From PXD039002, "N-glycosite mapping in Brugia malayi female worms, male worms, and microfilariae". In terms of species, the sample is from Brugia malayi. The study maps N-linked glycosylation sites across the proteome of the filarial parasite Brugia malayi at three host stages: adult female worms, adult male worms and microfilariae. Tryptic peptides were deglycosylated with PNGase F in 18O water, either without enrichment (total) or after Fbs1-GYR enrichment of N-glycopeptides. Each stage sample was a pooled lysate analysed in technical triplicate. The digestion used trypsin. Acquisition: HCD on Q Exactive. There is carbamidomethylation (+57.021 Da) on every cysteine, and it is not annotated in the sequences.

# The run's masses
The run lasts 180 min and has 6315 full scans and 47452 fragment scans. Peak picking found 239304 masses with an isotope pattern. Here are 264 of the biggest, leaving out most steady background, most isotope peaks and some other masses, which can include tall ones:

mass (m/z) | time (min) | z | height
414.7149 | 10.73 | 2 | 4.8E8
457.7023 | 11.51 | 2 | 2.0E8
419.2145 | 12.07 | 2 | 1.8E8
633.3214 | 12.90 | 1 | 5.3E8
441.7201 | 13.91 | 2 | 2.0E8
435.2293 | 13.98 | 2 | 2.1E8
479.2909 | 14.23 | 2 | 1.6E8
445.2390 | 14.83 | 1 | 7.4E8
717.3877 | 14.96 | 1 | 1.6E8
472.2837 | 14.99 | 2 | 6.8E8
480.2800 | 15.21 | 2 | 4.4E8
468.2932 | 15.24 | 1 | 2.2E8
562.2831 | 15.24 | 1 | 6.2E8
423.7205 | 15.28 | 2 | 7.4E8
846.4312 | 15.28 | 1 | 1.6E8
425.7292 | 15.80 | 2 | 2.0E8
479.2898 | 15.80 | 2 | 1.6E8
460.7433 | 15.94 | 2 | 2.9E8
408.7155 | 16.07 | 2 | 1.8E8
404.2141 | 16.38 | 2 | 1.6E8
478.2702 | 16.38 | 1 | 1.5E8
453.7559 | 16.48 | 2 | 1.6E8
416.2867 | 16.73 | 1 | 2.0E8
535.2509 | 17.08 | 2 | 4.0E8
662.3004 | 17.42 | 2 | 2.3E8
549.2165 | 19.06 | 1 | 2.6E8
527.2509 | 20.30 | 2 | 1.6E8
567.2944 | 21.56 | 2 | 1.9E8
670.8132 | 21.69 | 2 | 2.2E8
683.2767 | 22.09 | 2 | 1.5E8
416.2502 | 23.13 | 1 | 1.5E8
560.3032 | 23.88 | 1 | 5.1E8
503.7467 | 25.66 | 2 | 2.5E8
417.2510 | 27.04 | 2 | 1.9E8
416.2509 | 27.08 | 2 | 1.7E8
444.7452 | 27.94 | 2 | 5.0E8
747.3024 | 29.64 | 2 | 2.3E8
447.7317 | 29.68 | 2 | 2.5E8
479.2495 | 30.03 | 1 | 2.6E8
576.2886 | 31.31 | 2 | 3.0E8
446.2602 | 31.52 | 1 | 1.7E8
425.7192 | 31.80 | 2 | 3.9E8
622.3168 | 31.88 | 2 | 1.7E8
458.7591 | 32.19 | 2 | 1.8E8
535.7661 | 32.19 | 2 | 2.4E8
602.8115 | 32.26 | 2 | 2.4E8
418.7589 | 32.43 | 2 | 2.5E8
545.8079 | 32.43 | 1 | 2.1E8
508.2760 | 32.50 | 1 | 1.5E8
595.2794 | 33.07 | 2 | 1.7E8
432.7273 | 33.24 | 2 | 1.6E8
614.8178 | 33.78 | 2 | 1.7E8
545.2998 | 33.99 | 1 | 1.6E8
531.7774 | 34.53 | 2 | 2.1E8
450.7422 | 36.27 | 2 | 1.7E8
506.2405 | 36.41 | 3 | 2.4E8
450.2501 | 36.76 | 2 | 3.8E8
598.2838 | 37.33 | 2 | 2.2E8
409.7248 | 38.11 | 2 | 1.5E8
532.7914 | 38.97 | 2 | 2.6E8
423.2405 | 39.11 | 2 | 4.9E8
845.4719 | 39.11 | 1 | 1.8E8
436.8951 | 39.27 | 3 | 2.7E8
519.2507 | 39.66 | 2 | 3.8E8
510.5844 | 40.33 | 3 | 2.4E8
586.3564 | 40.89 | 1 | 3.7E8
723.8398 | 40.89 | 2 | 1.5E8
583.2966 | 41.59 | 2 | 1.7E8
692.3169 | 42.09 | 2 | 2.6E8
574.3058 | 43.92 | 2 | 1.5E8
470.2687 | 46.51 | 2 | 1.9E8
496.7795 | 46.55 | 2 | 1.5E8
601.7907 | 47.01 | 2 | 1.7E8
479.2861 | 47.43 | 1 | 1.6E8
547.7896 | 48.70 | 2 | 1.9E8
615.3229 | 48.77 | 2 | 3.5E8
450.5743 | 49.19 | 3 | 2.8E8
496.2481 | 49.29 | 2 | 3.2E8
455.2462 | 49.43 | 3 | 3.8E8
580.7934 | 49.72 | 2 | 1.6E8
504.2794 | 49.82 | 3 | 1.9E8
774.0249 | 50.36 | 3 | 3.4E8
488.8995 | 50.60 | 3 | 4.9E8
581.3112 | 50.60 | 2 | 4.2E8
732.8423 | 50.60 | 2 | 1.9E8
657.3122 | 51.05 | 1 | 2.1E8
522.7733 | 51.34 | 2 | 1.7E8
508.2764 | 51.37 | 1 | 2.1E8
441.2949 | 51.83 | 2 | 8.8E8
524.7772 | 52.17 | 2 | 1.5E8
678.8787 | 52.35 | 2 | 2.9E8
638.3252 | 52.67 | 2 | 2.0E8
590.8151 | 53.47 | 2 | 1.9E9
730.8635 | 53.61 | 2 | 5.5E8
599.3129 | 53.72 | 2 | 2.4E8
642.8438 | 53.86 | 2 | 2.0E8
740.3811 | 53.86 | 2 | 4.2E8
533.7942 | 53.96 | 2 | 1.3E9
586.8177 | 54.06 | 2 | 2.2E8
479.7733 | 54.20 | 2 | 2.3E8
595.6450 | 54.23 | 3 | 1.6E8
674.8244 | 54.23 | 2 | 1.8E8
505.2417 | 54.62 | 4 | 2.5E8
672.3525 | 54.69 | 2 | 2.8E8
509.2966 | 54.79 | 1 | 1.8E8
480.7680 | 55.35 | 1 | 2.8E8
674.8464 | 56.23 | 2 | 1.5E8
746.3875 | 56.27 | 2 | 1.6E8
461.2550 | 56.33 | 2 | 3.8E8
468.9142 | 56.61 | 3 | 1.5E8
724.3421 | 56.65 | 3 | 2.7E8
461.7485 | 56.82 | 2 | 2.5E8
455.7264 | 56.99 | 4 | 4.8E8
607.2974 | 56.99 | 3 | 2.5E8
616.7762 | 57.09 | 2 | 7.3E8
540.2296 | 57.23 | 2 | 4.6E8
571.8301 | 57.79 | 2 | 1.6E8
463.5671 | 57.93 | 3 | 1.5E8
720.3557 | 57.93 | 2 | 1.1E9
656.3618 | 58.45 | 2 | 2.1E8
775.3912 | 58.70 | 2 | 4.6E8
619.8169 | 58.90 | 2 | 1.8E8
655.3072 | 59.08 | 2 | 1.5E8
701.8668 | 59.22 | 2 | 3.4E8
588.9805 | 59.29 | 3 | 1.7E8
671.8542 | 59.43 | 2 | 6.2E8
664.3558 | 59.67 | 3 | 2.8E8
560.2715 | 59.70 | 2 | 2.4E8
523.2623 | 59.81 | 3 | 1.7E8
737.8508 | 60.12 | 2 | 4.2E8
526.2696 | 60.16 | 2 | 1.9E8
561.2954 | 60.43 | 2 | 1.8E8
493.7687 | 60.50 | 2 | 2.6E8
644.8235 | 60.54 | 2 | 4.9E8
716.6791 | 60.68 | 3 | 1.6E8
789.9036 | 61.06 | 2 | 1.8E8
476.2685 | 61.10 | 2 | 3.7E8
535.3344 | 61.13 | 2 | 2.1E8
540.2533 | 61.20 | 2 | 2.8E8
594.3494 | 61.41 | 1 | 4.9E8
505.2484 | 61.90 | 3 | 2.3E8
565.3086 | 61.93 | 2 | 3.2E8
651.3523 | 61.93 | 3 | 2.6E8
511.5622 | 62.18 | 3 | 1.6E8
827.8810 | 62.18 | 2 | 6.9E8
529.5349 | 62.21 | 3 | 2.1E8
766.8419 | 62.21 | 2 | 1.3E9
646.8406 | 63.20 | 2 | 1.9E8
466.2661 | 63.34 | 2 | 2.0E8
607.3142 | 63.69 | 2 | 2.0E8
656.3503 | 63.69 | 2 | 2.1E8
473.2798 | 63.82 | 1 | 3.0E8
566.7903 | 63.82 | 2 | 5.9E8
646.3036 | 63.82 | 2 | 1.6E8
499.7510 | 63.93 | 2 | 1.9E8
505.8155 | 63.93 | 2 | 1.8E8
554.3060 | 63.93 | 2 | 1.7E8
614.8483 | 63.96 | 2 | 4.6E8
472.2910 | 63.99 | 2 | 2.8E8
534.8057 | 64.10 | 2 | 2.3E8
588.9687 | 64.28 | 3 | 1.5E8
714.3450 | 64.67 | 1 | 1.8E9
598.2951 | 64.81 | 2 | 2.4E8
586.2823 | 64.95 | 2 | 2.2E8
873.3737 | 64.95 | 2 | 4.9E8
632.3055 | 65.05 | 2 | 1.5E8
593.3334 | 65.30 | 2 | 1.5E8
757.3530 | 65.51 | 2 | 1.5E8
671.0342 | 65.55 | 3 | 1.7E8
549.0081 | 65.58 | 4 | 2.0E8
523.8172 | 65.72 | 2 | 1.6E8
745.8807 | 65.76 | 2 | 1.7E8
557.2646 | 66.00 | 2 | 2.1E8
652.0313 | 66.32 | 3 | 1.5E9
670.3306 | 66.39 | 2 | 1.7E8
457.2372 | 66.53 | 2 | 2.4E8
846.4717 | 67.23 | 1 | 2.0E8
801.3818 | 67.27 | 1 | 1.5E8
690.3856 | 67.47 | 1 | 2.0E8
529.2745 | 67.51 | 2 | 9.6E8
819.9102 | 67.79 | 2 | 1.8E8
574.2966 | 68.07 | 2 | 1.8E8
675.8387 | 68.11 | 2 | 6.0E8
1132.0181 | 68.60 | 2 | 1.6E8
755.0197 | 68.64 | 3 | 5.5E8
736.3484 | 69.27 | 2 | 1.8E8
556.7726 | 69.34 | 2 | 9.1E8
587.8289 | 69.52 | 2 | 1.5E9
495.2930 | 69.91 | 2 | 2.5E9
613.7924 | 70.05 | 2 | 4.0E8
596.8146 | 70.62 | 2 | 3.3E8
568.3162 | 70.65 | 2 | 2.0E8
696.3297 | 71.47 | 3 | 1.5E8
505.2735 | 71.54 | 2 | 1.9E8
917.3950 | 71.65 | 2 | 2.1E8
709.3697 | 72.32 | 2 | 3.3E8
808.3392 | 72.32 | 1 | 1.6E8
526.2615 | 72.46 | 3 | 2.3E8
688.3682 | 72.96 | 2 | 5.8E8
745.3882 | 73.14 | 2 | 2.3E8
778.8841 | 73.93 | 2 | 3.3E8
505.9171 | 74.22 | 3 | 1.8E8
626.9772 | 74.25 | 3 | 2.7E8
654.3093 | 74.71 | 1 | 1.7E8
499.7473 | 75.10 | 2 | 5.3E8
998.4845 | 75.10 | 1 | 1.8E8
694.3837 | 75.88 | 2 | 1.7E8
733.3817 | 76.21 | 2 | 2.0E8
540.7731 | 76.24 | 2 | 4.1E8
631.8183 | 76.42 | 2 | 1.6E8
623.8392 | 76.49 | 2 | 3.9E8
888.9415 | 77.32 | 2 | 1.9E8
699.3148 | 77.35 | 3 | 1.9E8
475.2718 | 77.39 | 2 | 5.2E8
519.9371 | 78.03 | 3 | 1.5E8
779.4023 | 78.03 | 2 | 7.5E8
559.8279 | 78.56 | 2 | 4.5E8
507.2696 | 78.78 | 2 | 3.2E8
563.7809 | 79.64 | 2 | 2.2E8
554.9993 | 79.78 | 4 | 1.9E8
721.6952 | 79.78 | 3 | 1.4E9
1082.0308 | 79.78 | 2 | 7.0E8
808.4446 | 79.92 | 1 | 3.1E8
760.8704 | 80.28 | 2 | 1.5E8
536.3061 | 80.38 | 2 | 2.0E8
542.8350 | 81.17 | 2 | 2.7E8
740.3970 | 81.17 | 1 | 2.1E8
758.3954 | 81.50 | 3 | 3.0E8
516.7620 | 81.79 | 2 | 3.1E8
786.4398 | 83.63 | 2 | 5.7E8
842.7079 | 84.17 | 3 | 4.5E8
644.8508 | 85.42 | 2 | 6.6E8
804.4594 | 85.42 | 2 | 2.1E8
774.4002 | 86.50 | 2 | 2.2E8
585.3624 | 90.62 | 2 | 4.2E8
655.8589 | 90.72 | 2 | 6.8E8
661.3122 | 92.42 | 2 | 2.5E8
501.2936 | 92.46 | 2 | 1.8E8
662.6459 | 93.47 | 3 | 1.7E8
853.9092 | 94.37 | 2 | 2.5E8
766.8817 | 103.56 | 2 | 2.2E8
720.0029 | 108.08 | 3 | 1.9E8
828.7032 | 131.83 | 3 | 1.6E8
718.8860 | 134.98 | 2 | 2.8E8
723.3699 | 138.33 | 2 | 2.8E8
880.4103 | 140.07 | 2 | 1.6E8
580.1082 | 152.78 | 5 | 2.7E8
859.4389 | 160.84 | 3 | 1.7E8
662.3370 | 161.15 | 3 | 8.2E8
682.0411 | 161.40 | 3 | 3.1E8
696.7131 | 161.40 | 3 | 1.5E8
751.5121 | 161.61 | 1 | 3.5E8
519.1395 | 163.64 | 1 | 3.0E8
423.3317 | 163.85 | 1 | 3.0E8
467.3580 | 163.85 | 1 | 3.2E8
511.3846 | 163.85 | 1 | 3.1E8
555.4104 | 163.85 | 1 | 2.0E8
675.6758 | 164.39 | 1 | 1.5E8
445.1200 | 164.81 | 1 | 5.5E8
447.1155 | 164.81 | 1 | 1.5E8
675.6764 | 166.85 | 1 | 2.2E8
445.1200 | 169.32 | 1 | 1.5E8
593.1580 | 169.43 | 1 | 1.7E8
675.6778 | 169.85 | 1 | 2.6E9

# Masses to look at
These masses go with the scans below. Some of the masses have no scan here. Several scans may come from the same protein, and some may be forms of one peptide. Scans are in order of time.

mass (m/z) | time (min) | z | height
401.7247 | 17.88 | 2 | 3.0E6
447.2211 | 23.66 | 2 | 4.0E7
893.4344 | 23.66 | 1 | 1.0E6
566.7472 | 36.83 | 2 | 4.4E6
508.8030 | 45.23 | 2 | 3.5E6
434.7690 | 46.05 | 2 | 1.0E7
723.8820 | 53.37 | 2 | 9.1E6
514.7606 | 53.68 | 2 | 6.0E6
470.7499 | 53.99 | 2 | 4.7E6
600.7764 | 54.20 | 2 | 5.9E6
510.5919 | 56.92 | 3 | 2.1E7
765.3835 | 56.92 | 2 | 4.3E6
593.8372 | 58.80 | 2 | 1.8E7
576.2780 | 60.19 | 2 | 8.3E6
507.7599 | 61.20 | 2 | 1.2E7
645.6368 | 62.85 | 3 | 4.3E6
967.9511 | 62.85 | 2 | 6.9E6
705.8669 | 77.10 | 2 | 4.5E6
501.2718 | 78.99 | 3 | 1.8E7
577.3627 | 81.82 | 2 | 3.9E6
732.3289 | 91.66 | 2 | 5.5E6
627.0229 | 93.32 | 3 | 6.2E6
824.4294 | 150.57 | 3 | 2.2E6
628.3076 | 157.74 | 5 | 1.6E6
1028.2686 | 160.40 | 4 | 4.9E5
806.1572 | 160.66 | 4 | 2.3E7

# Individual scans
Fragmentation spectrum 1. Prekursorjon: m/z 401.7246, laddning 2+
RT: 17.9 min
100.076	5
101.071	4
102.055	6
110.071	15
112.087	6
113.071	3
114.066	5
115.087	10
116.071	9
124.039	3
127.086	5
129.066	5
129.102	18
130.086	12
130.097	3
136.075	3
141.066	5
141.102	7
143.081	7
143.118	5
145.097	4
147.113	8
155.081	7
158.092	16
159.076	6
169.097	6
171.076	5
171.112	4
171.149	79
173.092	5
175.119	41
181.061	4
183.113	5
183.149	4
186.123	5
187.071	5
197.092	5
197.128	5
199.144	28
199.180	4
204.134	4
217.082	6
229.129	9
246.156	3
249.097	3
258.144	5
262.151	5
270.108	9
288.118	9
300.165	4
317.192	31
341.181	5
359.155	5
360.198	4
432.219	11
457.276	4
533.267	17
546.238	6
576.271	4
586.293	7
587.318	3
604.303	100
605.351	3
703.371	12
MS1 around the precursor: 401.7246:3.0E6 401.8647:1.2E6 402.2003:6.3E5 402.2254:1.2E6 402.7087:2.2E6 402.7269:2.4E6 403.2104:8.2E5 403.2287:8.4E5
First choice: VVATDAAR
ID confidence: 99%
Fragment annotation: 112.09 imm(R-17), 115.09 AA-28 internal, 143.08 AA internal, 143.12 VA-28 internal, 145.10 AT-28 internal, 155.08 AT-18 internal, 158.09 y1-17, 159.08 DA-28 internal, 171.11 VA internal, 171.15 a2, 173.09 AT internal, 175.12 y1, 187.07 DA internal, 199.14 b2, 217.08 TD internal, 229.13 y2-17, 246.16 y2, 270.11 ATD-18 internal, 288.12 ATD internal, 300.17 y3-17, 317.19 y3, 359.16 ATDA internal, 432.22 y4, 533.27 y5, 586.29 y6-18, 604.30 y6, 703.37 y7

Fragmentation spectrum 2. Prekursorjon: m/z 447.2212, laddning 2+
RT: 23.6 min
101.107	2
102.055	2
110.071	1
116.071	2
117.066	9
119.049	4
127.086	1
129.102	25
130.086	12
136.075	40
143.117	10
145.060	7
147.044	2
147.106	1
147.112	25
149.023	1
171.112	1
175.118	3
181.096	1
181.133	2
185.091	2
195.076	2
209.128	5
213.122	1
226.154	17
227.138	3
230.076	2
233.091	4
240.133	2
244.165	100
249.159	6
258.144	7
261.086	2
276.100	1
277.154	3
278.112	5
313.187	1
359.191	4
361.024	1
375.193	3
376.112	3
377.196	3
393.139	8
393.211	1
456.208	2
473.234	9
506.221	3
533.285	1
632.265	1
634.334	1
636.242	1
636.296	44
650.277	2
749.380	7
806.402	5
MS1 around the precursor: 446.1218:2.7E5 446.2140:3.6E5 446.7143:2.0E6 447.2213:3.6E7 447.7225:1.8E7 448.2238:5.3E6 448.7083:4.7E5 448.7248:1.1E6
First choice: SGIYNDPK
ID confidence: 99%
Fragment annotation: 101.11 imm(K), 117.07 a2, 129.10 y1-18, 130.09 y1-17, 136.08 imm(Y), 143.12 GI-28 internal, 145.06 b2, 147.11 y1, 171.11 GI internal, 226.15 y2-18, 227.14 y2-17, 230.08 ND internal, 240.13 b3-18, 244.17 y2, 249.16 IY-28 internal, 258.14 b3, 277.15 IY internal, 278.11 YN internal, 359.19 y3, 375.19 y6^2, 393.14 YND internal, 456.21 y4-17, 473.23 y4, 506.22 IYND internal, 632.27 b6-18, 636.30 y5, 650.28 b6, 749.38 y6, 806.40 y7

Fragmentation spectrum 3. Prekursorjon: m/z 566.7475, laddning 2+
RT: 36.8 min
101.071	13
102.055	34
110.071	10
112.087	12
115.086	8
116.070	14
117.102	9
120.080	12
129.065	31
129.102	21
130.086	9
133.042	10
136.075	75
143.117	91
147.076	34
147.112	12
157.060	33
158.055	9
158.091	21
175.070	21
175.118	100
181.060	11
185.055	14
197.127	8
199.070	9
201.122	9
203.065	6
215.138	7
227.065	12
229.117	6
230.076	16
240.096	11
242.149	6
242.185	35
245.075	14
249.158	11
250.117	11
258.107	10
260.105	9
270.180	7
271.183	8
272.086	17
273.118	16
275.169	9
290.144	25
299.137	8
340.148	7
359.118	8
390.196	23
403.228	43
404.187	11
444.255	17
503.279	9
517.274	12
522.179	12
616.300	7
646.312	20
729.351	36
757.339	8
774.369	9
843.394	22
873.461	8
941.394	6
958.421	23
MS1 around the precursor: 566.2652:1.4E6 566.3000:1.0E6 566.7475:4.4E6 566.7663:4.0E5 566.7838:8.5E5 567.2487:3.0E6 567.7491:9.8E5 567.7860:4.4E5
First choice: SSDNYYLDR
ID confidence: 99%
Fragment annotation: 112.09 imm(R-17), 136.08 imm(Y), 147.08 a2, 157.06 b2-18, 158.09 y1-17, 175.07 b2, 175.12 y1, 185.06 SD-18 internal, 201.12 LD-28 internal, 203.07 SD internal, 229.12 LD internal, 230.08 DN internal, 272.09 b3-18, 273.12 y2-17, 290.14 y2, 403.23 y3, 729.35 y5, 843.39 y6, 941.39 y7-17, 958.42 y7

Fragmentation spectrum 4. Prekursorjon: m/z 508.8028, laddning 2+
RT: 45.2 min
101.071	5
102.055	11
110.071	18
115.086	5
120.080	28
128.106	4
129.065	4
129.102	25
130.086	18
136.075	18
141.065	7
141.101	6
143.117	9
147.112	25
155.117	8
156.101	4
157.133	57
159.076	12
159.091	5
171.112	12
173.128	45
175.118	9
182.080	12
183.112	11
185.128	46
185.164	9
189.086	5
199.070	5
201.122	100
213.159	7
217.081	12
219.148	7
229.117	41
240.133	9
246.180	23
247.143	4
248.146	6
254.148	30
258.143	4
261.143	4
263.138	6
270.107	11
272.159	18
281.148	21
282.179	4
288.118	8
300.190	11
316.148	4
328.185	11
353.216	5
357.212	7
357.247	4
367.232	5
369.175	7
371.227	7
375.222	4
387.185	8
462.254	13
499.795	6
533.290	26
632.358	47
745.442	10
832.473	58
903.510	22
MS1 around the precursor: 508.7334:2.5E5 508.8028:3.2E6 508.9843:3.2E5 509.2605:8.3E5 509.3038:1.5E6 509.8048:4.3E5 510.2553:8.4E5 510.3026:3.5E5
First choice: IASIVASEVK
ID confidence: 99%
Fragment annotation: 102.06 imm(E), 129.10 y1-18, 130.09 y1-17, 141.07 AS-18 internal, 143.12 VA-28 internal, 147.11 y1, 157.13 a2, 159.08 AS internal, 171.11 VA internal, 173.13 SI-28 internal, 183.11 SI-18 internal, 185.13 b2, 185.16 IV-28 internal, 189.09 SE-28 internal, 199.07 SE-18 internal, 201.12 SI internal, 213.16 IV internal, 217.08 SE internal, 229.12 EV internal, 246.18 y2, 254.15 b3-18, 258.14 y5-18^2, 270.11 ASE-18 internal, 272.16 b3, 282.18 SIV-18 internal, 288.12 ASE internal, 300.19 SIV internal, 316.15 SEV internal, 357.21 y3-18, 367.23 b4-18, 371.23 ASIV internal, 375.22 y3, 387.19 VASE internal, 462.25 y4, 499.80 p-18^2, 533.29 y5, 632.36 y6, 745.44 y7, 832.47 y8, 903.51 y9

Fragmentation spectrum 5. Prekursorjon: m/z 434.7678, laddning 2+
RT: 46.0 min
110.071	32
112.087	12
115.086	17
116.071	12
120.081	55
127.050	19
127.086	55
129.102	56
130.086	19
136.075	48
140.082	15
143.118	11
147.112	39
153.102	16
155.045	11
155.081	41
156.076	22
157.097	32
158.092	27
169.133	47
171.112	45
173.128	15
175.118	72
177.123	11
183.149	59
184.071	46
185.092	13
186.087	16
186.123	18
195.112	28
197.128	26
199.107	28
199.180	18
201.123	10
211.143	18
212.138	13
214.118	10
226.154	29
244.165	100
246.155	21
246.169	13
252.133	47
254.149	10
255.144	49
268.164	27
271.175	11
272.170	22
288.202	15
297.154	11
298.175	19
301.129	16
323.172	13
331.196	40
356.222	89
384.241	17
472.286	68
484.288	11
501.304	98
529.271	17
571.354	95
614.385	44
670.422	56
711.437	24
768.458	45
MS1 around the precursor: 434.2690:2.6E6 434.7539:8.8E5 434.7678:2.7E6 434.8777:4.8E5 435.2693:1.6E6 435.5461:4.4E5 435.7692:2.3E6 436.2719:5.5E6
First choice: TPVVSIPR
ID confidence: 95%
Fragment annotation: 112.09 imm(R-17), 158.09 y1-17, 171.11 a2, 175.12 y1, 199.11 b2, 255.14 y2-17, 272.17 y2, 298.18 b3, 384.24 y7^2, 472.29 y4, 571.35 y5, 670.42 y6
Likely interfering peptide: VGPLGLSPK (2+), giving 147.11 y1, 157.10 b2, 244.17 y2, 254.15 b3, 331.20 y3, 501.30 y5, 614.39 y6, 711.44 y7, 768.46 y8

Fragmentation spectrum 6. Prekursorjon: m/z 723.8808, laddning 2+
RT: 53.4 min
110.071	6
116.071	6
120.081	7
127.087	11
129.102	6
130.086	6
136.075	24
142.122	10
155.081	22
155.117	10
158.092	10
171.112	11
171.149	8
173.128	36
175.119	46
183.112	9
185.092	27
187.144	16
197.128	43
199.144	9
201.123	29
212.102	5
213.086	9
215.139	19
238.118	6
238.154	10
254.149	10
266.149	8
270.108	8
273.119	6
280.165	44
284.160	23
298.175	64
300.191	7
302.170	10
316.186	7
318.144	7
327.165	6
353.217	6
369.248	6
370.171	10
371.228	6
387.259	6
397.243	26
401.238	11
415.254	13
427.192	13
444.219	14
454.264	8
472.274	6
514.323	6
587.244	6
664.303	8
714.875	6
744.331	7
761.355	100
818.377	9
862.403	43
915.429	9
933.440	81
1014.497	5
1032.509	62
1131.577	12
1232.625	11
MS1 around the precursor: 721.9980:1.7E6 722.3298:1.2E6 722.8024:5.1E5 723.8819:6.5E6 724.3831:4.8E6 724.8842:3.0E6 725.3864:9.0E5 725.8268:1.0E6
First choice: ITTVVATPGYGPDR
ID confidence: 99%
Fragment annotation: 127.09 PG-28 internal, 136.08 imm(Y), 155.08 PG internal, 158.09 y1-17, 171.11 VA internal, 171.15 VV-28 internal, 173.13 TV-28 internal, 175.12 y1, 183.11 TV-18 internal, 185.09 PD-28 internal, 187.14 a2, 197.13 b2-18, 199.14 VV internal, 201.12 TV internal, 213.09 PD internal, 215.14 b2, 270.11 GPD internal, 273.12 y2-17, 284.16 TTV-18 internal, 298.18 b3-18, 300.19 TVV internal, 302.17 TTV internal, 316.19 b3, 318.14 PGY internal, 327.17 ATPG internal, 370.17 y3-17, 371.23 TVVA internal, 387.26 a4, 397.24 b4-18, 401.24 TTVV internal, 415.25 b4, 427.19 y4-17, 444.22 y4, 514.32 b5, 587.24 PGYGPD internal, 664.30 y6, 714.88 p-18^2, 744.33 y7-17, 761.36 y7, 862.40 y8, 915.43 y9-18, 933.44 y9, 1014.50 y10-18, 1032.51 y10, 1131.58 y11, 1232.63 y12

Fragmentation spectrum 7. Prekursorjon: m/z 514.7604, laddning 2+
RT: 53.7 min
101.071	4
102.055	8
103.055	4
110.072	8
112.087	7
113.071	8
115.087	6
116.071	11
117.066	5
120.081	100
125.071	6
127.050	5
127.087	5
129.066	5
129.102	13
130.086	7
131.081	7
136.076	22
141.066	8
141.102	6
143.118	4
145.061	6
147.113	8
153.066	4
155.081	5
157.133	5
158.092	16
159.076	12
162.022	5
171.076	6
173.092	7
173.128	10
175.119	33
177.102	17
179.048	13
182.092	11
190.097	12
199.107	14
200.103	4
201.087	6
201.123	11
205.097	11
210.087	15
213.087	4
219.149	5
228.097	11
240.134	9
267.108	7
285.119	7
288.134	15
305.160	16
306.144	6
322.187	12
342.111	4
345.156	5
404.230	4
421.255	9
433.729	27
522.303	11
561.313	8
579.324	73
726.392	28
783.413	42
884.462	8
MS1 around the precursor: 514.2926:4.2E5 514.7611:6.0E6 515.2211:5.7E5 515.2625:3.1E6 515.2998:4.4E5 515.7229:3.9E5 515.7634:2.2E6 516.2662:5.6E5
First choice: GSTGFGTVFR
ID confidence: 99%
Fragment annotation: 112.09 imm(R-17), 117.07 a2, 120.08 imm(F), 127.05 b2-18, 131.08 TG-28 internal, 141.07 TG-18 internal, 145.06 b2, 158.09 y1-17, 159.08 TG internal, 173.13 TV-28 internal, 175.12 y1, 177.10 GF-28 internal, 201.12 TV internal, 205.10 GF internal, 228.10 b3-18, 285.12 b4-18, 288.13 TGF-18 internal, 305.16 y2-17, 306.14 TGF internal, 322.19 y2, 404.23 y3-17, 421.26 y3, 433.73 y8-18^2, 522.30 y4, 561.31 y5-18, 579.32 y5, 726.39 y6, 783.41 y7, 884.46 y8

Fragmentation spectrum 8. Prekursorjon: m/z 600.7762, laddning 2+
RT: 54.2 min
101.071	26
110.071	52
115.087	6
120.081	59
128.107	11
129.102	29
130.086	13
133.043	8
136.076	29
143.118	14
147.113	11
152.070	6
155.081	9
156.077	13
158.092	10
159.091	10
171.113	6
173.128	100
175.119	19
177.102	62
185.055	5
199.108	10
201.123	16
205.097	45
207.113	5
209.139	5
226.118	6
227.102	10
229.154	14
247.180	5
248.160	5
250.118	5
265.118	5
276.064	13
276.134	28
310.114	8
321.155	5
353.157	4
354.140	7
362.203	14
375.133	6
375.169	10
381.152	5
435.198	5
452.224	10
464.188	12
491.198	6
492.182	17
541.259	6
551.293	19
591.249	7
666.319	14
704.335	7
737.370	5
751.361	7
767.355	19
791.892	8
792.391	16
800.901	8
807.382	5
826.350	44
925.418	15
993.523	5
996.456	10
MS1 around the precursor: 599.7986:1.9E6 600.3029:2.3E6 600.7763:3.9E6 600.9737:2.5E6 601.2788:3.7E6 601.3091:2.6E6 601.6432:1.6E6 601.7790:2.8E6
First choice: GFAVCDVNYR
ID confidence: 99%
Fragment annotation: 120.08 imm(F), 133.04 imm(C(cam)), 136.08 imm(Y), 158.09 y1-17, 175.12 y1, 177.10 a2, 205.10 b2, 276.13 b3, 321.16 y2-17, 375.13 VCD internal, 435.20 y3-17, 452.22 y3, 551.29 y4, 666.32 y5, 826.35 y6, 925.42 y7, 996.46 y8

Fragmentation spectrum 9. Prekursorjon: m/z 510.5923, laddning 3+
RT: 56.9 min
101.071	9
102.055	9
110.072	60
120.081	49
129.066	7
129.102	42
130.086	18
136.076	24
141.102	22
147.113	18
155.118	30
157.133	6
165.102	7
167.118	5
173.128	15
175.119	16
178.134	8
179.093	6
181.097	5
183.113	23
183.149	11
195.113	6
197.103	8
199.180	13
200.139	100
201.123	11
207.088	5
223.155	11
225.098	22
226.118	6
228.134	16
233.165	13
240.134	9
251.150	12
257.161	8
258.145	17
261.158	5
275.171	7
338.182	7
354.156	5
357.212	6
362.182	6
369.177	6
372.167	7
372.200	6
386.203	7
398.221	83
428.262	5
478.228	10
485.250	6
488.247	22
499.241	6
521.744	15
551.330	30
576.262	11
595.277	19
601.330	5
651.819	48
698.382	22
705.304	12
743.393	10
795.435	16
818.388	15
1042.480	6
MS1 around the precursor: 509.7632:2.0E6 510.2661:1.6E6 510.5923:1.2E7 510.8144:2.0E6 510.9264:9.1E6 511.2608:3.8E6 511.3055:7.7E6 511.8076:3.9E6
First choice: NILFSHLEGDEQK
ID confidence: 99%
Fragment annotation: 101.07 imm(Q), 102.06 imm(E), 110.07 imm(H), 120.08 imm(F), 129.10 y1-18, 130.09 y1-17, 147.11 y1, 197.10 SH-28 internal, 200.14 a2, 207.09 SH-18 internal, 223.16 HL-28 internal, 225.10 SH internal, 228.13 b2, 233.17 LF-28 internal, 251.15 HL internal, 257.16 y2-18, 258.15 y2-17, 261.16 LF internal, 275.17 y2, 338.18 SHL internal, 354.16 FSH-18 internal, 372.17 FSH internal, 386.20 y3-18, 478.23 y8^2, 485.25 LFSH internal, 521.74 y9^2, 576.26 y5, 595.28 y10^2, 651.82 y11^2, 705.30 y6, 818.39 y7, 1042.48 y9

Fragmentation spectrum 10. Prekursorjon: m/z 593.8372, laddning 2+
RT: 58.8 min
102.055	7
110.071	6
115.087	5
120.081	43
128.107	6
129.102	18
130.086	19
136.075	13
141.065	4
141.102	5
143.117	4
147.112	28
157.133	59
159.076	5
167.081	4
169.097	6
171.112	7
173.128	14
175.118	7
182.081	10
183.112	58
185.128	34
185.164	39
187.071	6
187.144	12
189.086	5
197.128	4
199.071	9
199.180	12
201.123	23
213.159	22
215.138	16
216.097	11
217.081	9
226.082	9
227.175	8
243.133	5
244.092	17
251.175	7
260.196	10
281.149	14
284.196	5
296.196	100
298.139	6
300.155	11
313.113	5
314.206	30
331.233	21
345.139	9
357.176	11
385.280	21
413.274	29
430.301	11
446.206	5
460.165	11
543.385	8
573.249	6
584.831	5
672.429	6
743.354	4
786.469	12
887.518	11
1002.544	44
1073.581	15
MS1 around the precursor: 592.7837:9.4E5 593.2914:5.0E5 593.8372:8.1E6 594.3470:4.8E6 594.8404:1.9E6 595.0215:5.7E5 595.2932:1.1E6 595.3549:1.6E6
First choice: LADTNELVAIK
ID confidence: 99%
Fragment annotation: 102.06 imm(E), 129.10 y1-18, 130.09 y1-17, 147.11 y1, 157.13 a2, 185.13 b2, 260.20 y2, 284.20 LVA internal, 300.16 b3, 314.21 y3-17, 331.23 y3, 345.14 TNE internal, 357.18 NEL internal, 413.27 y4-17, 430.30 y4, 460.17 DTNE internal, 543.39 y5, 584.83 p-18^2, 672.43 y6, 786.47 y7, 887.52 y8, 1002.54 y9, 1073.58 y10

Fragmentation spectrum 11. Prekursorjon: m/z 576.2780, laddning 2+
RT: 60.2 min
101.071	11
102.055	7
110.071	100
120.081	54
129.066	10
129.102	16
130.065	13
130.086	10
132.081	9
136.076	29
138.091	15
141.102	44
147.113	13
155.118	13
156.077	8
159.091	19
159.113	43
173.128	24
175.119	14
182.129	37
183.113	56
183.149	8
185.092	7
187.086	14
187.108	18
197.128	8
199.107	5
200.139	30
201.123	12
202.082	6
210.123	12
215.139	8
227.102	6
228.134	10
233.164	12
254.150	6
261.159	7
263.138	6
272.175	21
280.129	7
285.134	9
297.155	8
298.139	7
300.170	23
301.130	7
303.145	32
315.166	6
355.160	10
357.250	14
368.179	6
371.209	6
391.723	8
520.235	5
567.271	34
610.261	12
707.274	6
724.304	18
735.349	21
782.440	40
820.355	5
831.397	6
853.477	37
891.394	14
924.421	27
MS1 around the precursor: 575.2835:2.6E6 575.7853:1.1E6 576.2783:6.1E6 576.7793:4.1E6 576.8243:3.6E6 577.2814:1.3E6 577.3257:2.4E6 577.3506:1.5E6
First choice: LFANWETDR
ID confidence: 60%
Fragment annotation: 102.06 imm(E), 120.08 imm(F), 159.09 imm(W), 175.12 y1, 233.16 a2, 261.16 b2, 520.24 y4, 567.27 p-18^2, 820.36 y6, 891.39 y7

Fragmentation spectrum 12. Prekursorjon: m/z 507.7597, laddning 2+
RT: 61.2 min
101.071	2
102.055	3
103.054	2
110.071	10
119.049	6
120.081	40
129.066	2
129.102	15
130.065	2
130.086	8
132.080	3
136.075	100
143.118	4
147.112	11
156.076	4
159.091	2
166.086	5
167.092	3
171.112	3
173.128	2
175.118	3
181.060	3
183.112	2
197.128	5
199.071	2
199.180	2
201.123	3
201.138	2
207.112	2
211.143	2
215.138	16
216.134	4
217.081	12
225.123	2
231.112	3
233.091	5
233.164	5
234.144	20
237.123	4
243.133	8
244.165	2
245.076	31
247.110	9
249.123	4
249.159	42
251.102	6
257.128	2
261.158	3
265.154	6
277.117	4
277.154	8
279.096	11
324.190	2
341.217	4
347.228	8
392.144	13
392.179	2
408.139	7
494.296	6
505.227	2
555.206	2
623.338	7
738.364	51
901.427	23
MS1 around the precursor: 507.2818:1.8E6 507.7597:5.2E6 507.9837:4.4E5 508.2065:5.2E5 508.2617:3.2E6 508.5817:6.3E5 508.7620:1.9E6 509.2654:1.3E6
First choice: LYDEFLSK
ID confidence: 99%
Fragment annotation: 102.06 imm(E), 120.08 imm(F), 129.10 y1-18, 130.09 y1-17, 136.08 imm(Y), 147.11 y1, 173.13 LS-28 internal, 183.11 LS-18 internal, 201.12 LS internal, 216.13 y2-18, 217.08 DE-28 internal, 233.16 FL-28 internal, 234.14 y2, 245.08 DE internal, 249.12 EF-28 internal, 249.16 a2, 251.10 YD-28 internal, 261.16 FL internal, 277.12 EF internal, 277.15 b2, 279.10 YD internal, 347.23 y3, 392.14 DEF internal, 392.18 b3, 408.14 YDE internal, 494.30 y4, 505.23 DEFL internal, 555.21 YDEF internal, 623.34 y5, 738.36 y6, 901.43 y7

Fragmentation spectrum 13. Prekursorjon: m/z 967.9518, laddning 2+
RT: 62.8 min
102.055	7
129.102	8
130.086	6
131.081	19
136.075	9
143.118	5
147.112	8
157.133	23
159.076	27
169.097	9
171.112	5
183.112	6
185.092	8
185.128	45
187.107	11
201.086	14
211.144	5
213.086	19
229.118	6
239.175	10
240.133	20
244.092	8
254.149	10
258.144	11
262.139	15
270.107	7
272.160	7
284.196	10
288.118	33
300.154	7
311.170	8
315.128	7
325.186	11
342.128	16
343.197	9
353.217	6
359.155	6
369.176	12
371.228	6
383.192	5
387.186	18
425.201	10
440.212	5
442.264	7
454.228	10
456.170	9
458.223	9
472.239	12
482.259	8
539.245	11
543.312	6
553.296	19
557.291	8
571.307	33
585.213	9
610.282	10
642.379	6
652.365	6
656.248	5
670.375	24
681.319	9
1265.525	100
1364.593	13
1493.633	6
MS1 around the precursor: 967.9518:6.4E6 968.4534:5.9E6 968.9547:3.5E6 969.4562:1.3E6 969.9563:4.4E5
First choice: LAVSAEVPDENEAANYDK
ID confidence: 99%
Fragment annotation: 102.06 imm(E), 129.10 y1-18, 130.09 y1-17, 131.08 SA-28 internal, 136.08 imm(Y), 143.12 AV-28 internal, 147.11 y1, 157.13 a2, 159.08 SA internal, 169.10 VS-18 internal, 171.11 AV internal, 185.09 PD-28 internal, 185.13 b2, 187.11 VS internal, 201.09 AE internal, 213.09 PD internal, 229.12 EV internal, 240.13 AVS-18 internal, 244.09 EN internal, 258.14 AVS internal, 262.14 y2, 270.11 SAE-18 internal, 284.20 b3, 288.12 SAE internal, 300.15 AEV internal, 315.13 NEA internal, 342.13 PDE internal, 353.22 b4-18, 371.23 b4, 387.19 VSAE internal, 425.20 y3, 442.26 b5, 456.17 PDEN internal, 539.25 y4, 543.31 a6, 553.30 b6-18, 571.31 b6, 585.21 PDENE internal, 610.28 y5, 642.38 a7, 652.37 b7-18, 656.25 PDENEA internal, 670.38 b7, 681.32 y6, 1265.53 y11, 1364.59 y12, 1493.63 y13

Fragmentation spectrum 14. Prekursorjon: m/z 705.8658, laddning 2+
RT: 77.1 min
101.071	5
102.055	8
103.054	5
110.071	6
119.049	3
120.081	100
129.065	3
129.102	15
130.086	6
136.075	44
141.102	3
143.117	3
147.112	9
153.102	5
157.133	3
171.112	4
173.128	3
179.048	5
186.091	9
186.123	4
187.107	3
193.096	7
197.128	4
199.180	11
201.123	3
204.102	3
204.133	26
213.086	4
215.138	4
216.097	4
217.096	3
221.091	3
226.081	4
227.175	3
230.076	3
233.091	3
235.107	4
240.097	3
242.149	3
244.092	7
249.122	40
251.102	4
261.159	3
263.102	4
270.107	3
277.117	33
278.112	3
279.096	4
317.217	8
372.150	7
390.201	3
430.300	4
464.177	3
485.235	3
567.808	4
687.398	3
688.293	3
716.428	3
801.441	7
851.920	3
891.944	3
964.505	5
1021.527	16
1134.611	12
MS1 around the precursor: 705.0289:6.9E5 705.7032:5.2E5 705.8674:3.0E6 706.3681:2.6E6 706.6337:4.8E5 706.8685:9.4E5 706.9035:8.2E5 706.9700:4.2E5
First choice: FELGYNEQLIGK
ID confidence: 99%
Fragment annotation: 101.07 imm(Q), 102.06 imm(E), 120.08 imm(F), 129.10 y1-18, 130.09 y1-17, 136.08 imm(Y), 143.12 LG-28 internal, 147.11 y1, 171.11 LG internal, 186.12 y2-18, 187.11 y2-17, 193.10 GY-28 internal, 199.18 LI-28 internal, 204.13 y2, 216.10 NE-28 internal, 221.09 GY internal, 226.08 NE-18 internal, 227.18 LI internal, 242.15 QL internal, 244.09 NE internal, 249.12 a2, 277.12 b2, 278.11 YN internal, 317.22 y3, 372.15 NEQ internal, 390.20 b3, 430.30 y4, 464.18 GYNE internal, 485.24 NEQL internal, 567.81 y10^2, 687.40 y6, 801.44 y7, 964.51 y8, 1021.53 y9, 1134.61 y10

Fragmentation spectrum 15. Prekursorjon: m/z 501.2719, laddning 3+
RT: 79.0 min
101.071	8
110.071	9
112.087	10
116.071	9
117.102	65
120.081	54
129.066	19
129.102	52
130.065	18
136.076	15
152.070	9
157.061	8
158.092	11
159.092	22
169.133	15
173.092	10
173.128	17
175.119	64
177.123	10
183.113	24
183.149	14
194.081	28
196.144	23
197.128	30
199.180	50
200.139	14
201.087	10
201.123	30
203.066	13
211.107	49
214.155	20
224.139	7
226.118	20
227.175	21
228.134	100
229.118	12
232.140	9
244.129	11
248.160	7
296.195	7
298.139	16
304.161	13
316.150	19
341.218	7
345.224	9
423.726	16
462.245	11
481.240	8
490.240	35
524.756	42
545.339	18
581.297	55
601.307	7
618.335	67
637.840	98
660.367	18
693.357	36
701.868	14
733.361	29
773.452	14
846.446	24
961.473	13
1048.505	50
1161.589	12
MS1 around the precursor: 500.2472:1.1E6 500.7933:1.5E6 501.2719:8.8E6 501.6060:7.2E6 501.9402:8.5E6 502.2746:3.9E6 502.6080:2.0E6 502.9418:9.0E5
First choice: VQILSDLDKWER
ID confidence: 99%
Fragment annotation: 101.07 imm(Q), 112.09 imm(R-17), 158.09 y1-17, 159.09 imm(W), 173.13 LS-28 internal, 175.12 y1, 183.11 LS-18 internal, 199.18 IL-28 internal, 200.14 a2, 201.12 LS internal, 203.07 SD internal, 211.11 b2-17, 227.18 IL internal, 228.13 b2, 229.12 DL internal, 244.13 DK internal, 298.14 LSD-18 internal, 304.16 y2, 316.15 LSD internal, 341.22 b3, 423.73 y6^2, 481.24 y7^2, 490.24 y3, 524.76 y8^2, 581.30 y9^2, 601.31 y4-17, 618.34 y4, 637.84 y10^2, 693.36 y11-17^2, 701.87 y11^2, 733.36 y5, 846.45 y6, 961.47 y7, 1048.51 y8, 1161.59 y9

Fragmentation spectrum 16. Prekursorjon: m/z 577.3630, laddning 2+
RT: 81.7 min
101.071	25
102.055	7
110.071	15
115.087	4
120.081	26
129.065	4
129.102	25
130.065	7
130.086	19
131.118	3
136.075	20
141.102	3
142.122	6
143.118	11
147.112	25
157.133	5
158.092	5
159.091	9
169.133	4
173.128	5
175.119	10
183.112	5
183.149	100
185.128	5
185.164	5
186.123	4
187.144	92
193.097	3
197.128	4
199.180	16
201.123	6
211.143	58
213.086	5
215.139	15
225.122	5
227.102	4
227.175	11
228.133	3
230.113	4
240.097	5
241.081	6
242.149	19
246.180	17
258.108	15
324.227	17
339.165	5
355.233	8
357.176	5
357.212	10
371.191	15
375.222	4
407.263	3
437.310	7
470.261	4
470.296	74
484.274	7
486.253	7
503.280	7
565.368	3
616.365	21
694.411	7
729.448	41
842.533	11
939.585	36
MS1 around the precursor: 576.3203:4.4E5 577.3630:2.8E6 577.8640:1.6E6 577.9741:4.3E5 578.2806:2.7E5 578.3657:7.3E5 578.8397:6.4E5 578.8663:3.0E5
First choice: TLPIILQEVK
ID confidence: 99%
Fragment annotation: 101.07 imm(Q), 102.06 imm(E), 129.10 y1-18, 130.09 y1-17, 147.11 y1, 183.15 LP-28 internal, 187.14 a2, 197.13 b2-18, 199.18 II-28 internal, 211.14 LP internal, 215.14 b2, 227.18 II internal, 230.11 QE-28 internal, 240.10 QE-18 internal, 242.15 LQ internal, 246.18 y2, 258.11 QE internal, 324.23 LPI internal, 339.17 QEV-18 internal, 355.23 ILQ internal, 357.18 QEV internal, 357.21 y3-18, 371.19 LQE internal, 375.22 y3, 407.26 b4-18, 437.31 LPII internal, 470.26 LQEV internal, 470.30 y8^2, 484.27 ILQE internal, 486.25 y4-17, 503.28 y4, 565.37 PIILQ internal, 616.37 y5, 694.41 PIILQE internal, 729.45 y6, 842.53 y7, 939.59 y8

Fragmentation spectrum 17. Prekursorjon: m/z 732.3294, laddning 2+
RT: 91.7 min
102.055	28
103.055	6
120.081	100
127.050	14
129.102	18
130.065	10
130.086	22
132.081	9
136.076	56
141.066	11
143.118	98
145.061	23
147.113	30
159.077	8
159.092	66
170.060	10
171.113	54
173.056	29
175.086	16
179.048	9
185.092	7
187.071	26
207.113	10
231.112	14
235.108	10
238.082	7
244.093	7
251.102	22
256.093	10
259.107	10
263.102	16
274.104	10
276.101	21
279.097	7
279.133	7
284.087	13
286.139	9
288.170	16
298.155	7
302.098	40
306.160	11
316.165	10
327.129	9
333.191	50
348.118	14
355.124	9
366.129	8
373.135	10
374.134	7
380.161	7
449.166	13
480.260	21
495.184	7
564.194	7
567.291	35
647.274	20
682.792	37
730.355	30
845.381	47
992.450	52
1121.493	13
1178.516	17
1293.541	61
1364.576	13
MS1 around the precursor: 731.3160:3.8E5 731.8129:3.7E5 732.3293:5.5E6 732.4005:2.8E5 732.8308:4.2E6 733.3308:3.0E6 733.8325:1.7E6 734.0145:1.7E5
First choice: VAN[Deamidated]GEFDYSFWK
ID confidence: 99%
Fragment annotation: 102.06 imm(E), 120.08 imm(F), 129.10 y1-18, 130.09 y1-17, 136.08 imm(Y), 143.12 a2, 145.06 N[Deamidated]G-28 internal, 147.11 y1, 159.08 AN[Deamidated]-28 internal, 159.09 imm(W), 171.11 b2, 173.06 N[Deamidated]G internal, 187.07 AN[Deamidated] internal, 207.11 SF-28 internal, 235.11 SF internal, 244.09 AN[Deamidated]G internal, 251.10 YS internal, 263.10 FD internal, 279.10 DY internal, 284.09 N[Deamidated]GE-18 internal, 286.14 b3, 302.10 N[Deamidated]GE internal, 316.17 y2-17, 333.19 y2, 348.12 DYS-18 internal, 366.13 DYS internal, 373.14 AN[Deamidated]GE internal, 449.17 N[Deamidated]GEF internal, 480.26 y3, 567.29 y4, 647.27 y10^2, 682.79 y11^2, 730.36 y5, 845.38 y6, 992.45 y7, 1121.49 y8, 1178.52 y9, 1293.54 y10, 1364.58 y11

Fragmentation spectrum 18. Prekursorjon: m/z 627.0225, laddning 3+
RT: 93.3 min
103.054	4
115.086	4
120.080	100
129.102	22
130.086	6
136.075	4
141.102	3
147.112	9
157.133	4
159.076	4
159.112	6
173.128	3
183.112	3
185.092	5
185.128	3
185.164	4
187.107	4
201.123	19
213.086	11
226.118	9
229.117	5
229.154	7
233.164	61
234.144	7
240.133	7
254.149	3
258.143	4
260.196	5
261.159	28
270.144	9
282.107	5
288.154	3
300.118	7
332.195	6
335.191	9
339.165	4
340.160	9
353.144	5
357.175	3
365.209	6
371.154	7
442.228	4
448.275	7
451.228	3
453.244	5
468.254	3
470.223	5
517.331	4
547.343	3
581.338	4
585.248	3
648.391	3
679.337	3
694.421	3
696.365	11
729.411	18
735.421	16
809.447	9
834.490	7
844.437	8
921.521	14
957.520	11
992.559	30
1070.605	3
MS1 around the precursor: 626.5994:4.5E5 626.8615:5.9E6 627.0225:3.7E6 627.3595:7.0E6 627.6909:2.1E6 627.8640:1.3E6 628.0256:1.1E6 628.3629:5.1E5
First choice: DIKPQNLLLDPDSAVLK
ID confidence: 99%
Fragment annotation: 129.10 y1-18, 130.09 y1-17, 147.11 y1, 201.12 a2, 229.12 b2, 260.20 y2, 365.21 y7^2, 517.33 y5, 679.34 b6-17, 696.37 b6, 729.41 y7, 809.45 b7, 844.44 y8, 957.52 y9, 1070.61 y10
Likely interfering peptide: FLASVSTVLTSK (2+), giving 234.14 y2, 261.16 b2, 332.20 b3, 335.19 y3, 448.28 y4, 547.34 y5, 648.39 y6, 735.42 y7, 834.49 y8, 921.52 y9, 992.56 y10

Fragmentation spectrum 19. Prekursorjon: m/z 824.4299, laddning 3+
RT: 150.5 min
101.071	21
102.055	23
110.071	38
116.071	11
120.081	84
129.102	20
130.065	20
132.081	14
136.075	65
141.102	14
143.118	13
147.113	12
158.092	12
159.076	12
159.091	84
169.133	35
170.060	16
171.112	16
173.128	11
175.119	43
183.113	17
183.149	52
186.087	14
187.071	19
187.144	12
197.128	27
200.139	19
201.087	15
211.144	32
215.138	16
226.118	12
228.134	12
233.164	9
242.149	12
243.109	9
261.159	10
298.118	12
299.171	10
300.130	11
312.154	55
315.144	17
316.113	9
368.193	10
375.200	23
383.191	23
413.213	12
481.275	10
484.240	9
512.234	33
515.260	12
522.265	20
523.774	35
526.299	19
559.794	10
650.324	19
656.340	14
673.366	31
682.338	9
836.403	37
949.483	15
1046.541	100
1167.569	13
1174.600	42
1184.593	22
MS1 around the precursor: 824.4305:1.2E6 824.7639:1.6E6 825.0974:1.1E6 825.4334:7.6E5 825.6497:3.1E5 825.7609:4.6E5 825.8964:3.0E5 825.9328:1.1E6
First choice: LGQNLFPVDAEIGAPLWQFAER
ID confidence: 99%
Fragment annotation: 101.07 imm(Q), 102.06 imm(E), 120.08 imm(F), 143.12 a2, 158.09 y1-17, 159.08 DA-28 internal, 159.09 imm(W), 169.13 PV-28 internal, 171.11 b2, 175.12 y1, 183.15 PL-28 internal, 186.09 GQ internal, 187.07 DA internal, 197.13 PV internal, 200.14 NL-28 internal, 201.09 AE internal, 211.14 PL internal, 226.12 GAP internal, 228.13 NL internal, 233.16 LF-28 internal, 242.15 IGA internal, 243.11 QN internal, 261.16 LF internal, 299.17 b3, 300.13 GQN internal, 312.15 PVD internal, 315.14 WQ internal, 316.11 DAE internal, 375.20 y3, 383.19 PVDA internal, 413.21 b4, 512.23 PVDAE internal, 515.26 y8-17^2, 522.27 y4, 523.77 y8^2, 526.30 b5, 650.32 y5, 656.34 b6-17, 673.37 b6, 836.40 y6, 949.48 y7, 1046.54 y8, 1167.57 b11-17, 1174.60 y10, 1184.59 b11

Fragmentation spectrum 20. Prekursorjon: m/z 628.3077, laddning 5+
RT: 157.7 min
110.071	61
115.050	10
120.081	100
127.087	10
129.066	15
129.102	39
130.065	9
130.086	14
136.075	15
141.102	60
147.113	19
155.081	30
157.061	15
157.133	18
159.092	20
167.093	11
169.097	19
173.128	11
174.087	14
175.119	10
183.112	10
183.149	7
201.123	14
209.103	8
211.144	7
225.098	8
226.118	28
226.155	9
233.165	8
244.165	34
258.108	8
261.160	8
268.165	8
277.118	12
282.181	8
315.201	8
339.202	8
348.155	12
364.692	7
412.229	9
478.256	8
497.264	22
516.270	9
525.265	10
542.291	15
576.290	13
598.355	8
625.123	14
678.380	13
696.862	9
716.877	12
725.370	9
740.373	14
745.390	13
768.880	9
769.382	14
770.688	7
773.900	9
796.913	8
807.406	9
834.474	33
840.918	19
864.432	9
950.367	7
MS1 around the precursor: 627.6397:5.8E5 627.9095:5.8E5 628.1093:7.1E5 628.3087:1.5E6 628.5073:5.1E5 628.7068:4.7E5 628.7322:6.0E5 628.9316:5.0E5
First choice: unidentified

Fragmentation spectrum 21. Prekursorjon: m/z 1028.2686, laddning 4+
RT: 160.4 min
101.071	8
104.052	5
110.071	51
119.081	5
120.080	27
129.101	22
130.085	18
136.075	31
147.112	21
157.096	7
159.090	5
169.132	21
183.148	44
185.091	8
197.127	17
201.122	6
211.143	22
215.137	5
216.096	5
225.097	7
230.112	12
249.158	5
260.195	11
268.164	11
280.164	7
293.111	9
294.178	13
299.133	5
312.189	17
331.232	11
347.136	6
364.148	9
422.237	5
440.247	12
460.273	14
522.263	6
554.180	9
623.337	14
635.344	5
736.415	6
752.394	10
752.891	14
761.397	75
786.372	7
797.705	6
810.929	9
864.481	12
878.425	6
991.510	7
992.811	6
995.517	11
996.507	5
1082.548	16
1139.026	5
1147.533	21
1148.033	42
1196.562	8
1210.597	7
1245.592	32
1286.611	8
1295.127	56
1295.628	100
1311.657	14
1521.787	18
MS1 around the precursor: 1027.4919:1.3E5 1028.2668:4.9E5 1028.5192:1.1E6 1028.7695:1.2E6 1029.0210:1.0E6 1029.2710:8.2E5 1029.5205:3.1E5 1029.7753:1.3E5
First choice: SPLSHLDQLSTPVAFFHGEDDPVVPLTQSMQLYEALK
ID confidence: 99%
Fragment annotation: 101.07 imm(Q), 104.05 imm(M), 110.07 imm(H), 120.08 imm(F), 129.10 y1-18, 130.09 y1-17, 136.08 imm(Y), 147.11 y1, 157.10 a2, 169.13 PV-28 internal, 183.15 PL-28 internal, 185.09 b2, 197.13 PV internal, 201.12 LS internal, 211.14 PL internal, 215.14 LT internal, 216.10 QS internal, 225.10 SH internal, 230.11 TQ internal, 260.20 y2, 268.16 PVA internal, 280.16 b3-18, 293.11 YE internal, 294.18 PLT-18 internal, 312.19 PLT internal, 331.23 y3, 347.14 QSM internal, 364.15 YEA internal, 440.25 PLTQ internal, 460.27 y4, 522.26 b5, 623.34 y5, 635.34 b6, 736.42 y6, 752.39 y13-18^2, 752.89 y13-17^2, 761.40 y13^2, 797.71 b22^3, 810.93 y14^2, 864.48 y7, 878.43 b8, 991.51 b9, 995.52 y8, 1082.55 y9, 1139.03 b21-17^2, 1147.53 b21^2, 1148.03 b21^2+i, 1210.60 y10, 1245.59 b23^2, 1286.61 b24-17^2, 1295.13 b24^2, 1295.63 b24^2+i, 1311.66 y11, 1521.79 y13

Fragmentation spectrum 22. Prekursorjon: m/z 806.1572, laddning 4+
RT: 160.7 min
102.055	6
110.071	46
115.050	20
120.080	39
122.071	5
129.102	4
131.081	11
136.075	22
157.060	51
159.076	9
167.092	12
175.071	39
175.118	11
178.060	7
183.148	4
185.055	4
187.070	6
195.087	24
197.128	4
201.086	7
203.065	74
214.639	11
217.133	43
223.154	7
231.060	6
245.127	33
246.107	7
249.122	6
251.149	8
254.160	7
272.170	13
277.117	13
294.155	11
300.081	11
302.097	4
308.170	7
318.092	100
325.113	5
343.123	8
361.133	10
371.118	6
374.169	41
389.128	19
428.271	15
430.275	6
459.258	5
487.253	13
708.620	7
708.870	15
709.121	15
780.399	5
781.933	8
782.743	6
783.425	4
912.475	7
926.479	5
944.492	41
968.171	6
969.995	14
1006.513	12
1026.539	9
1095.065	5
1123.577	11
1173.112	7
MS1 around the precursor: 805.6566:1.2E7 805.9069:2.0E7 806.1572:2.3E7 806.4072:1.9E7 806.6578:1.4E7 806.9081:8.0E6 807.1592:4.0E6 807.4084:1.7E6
First choice: SDDAPFEIVGHLSSSDYFGEIALLLDRPR with an M+2 precursor
ID confidence: 90%
Fragment annotation: 102.06 imm(E), 110.07 imm(H), 120.08 imm(F), 136.08 imm(Y), 159.08 DA-28 internal, 167.09 GH-28 internal, 175.07 a2, 175.12 y1, 185.06 b2-18, 187.07 DA internal, 195.09 GH internal, 203.07 b2, 214.64 y3^2, 217.13 PF-28 internal, 223.15 HL-28 internal, 231.06 DD internal, 245.13 PF internal, 249.12 FE-28 internal, 251.15 HL internal, 254.16 y2-18, 272.17 y2, 277.12 FE internal, 294.16 VGH internal, 300.08 b3-18, 302.10 DDA internal, 308.17 GHL internal, 318.09 b3, 361.13 a4, 371.12 b4-18, 374.17 PFE internal, 389.13 b4, 428.27 y3, 487.25 PFEI internal, 781.93 y13^2, 926.48 y16^2, 944.49 y25^3, 968.17 y26^3, 970.00 y17^2, 1006.51 y27^3, 1026.54 y18^2, 1095.07 y19^2, 1123.58 y20^2, 1173.11 y21^2

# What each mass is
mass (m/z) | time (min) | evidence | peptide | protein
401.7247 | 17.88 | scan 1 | VVATDAAR | Bm3597 (A0A1S0T0F1)
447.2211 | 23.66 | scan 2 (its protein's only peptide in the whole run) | SGIYNDPK | CPL-7 (rests on one peptide)
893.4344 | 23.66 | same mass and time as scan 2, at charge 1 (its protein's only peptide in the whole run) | SGIYNDPK | CPL-7 (rests on one peptide)
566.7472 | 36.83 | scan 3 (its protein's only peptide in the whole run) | SSDNYYLDR | NADH dehydrogenase [ubiquinone] 1 alpha subcomplex subunit 7 (A0A0I9N5X1) (rests on one peptide)
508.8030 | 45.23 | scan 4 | IASIVASEVK | Bm3597 (A0A1S0T0F1)
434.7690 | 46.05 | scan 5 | TPVVSIPR | Bma-kin-2
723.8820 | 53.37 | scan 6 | ITTVVATPGYGPDR | Glycogen synthase kinase-3 (A0A0J9XLW3)
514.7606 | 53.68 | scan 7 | GSTGFGTVFR | bma-dpf-4
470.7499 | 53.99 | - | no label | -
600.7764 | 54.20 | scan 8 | GFAVCDVNYR | bma-dpf-4
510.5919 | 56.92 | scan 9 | NILFSHLEGDEQK | Bma-kin-2
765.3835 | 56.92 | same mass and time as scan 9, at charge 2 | NILFSHLEGDEQK | Bma-kin-2
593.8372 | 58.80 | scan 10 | LADTNELVAIK | Glycogen synthase kinase-3 (A0A0J9XLW3)
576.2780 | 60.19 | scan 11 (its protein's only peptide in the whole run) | LFANWETDR (uncertain) | bma-pacs-1, if the peptide is right (rests on one peptide)
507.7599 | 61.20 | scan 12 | LYDEFLSK | Bma-kin-2
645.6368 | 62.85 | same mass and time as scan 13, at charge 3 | LAVSAEVPDENEAANYDK | Bma-kin-2
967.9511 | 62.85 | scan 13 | LAVSAEVPDENEAANYDK | Bma-kin-2
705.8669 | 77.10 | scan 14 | FELGYNEQLIGK | bma-dpf-4
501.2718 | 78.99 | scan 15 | VQILSDLDKWER | Bma-kin-2
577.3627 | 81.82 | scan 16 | TLPIILQEVK | Bm3597 (A0A1S0T0F1)
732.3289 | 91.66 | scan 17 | VAN[Deamidated]GEFDYSFWK | NADH dehydrogenase [ubiquinone] 1 beta subcomplex subunit 10 (A0A0H5S1U2)
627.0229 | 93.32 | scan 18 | DIKPQNLLLDPDSAVLK | Glycogen synthase kinase-3 (A0A0J9XLW3)
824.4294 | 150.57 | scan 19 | LGQNLFPVDAEIGAPLWQFAER | bma-dpf-4
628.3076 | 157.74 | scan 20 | no label | -
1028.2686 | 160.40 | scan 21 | SPLSHLDQLSTPVAFFHGEDDPVVPLTQSMQLYEALK | bma-dpf-4
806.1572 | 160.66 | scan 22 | SDDAPFEIVGHLSSSDYFGEIALLLDRPR with an M+2 precursor | Bma-kin-2

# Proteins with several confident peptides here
- Scans 1, 4 and 16: 3 peptides of Bm3597 (Bm3597, A0A1S0T0F1). These scans cover residues 161-170, 365-372 and 503-512 of its 524 residues.
- Scans 5, 9, 12, 13, 15 and 22: 6 peptides of cAMP-dependent protein kinase regulatory subunit (Bma-kin-2, A0A0H5SCR0). These scans cover residues 71-78, 103-120, 140-152, 251-270 and 313-341 of its 387 residues.
- Scans 6, 10 and 18: 3 peptides of Glycogen synthase kinase-3 (Bm6312, A0A0J9XLW3). These scans cover residues 14-27, 52-62 and 158-174 of its 401 residues.
- Scans 7, 8, 14, 19 and 21: 5 peptides of BMA-DPF-4 (bma-dpf-4, A0A0K0J8Y7). These scans cover residues 254-275, 427-446, 523-534 and 546-582 of its 644 residues.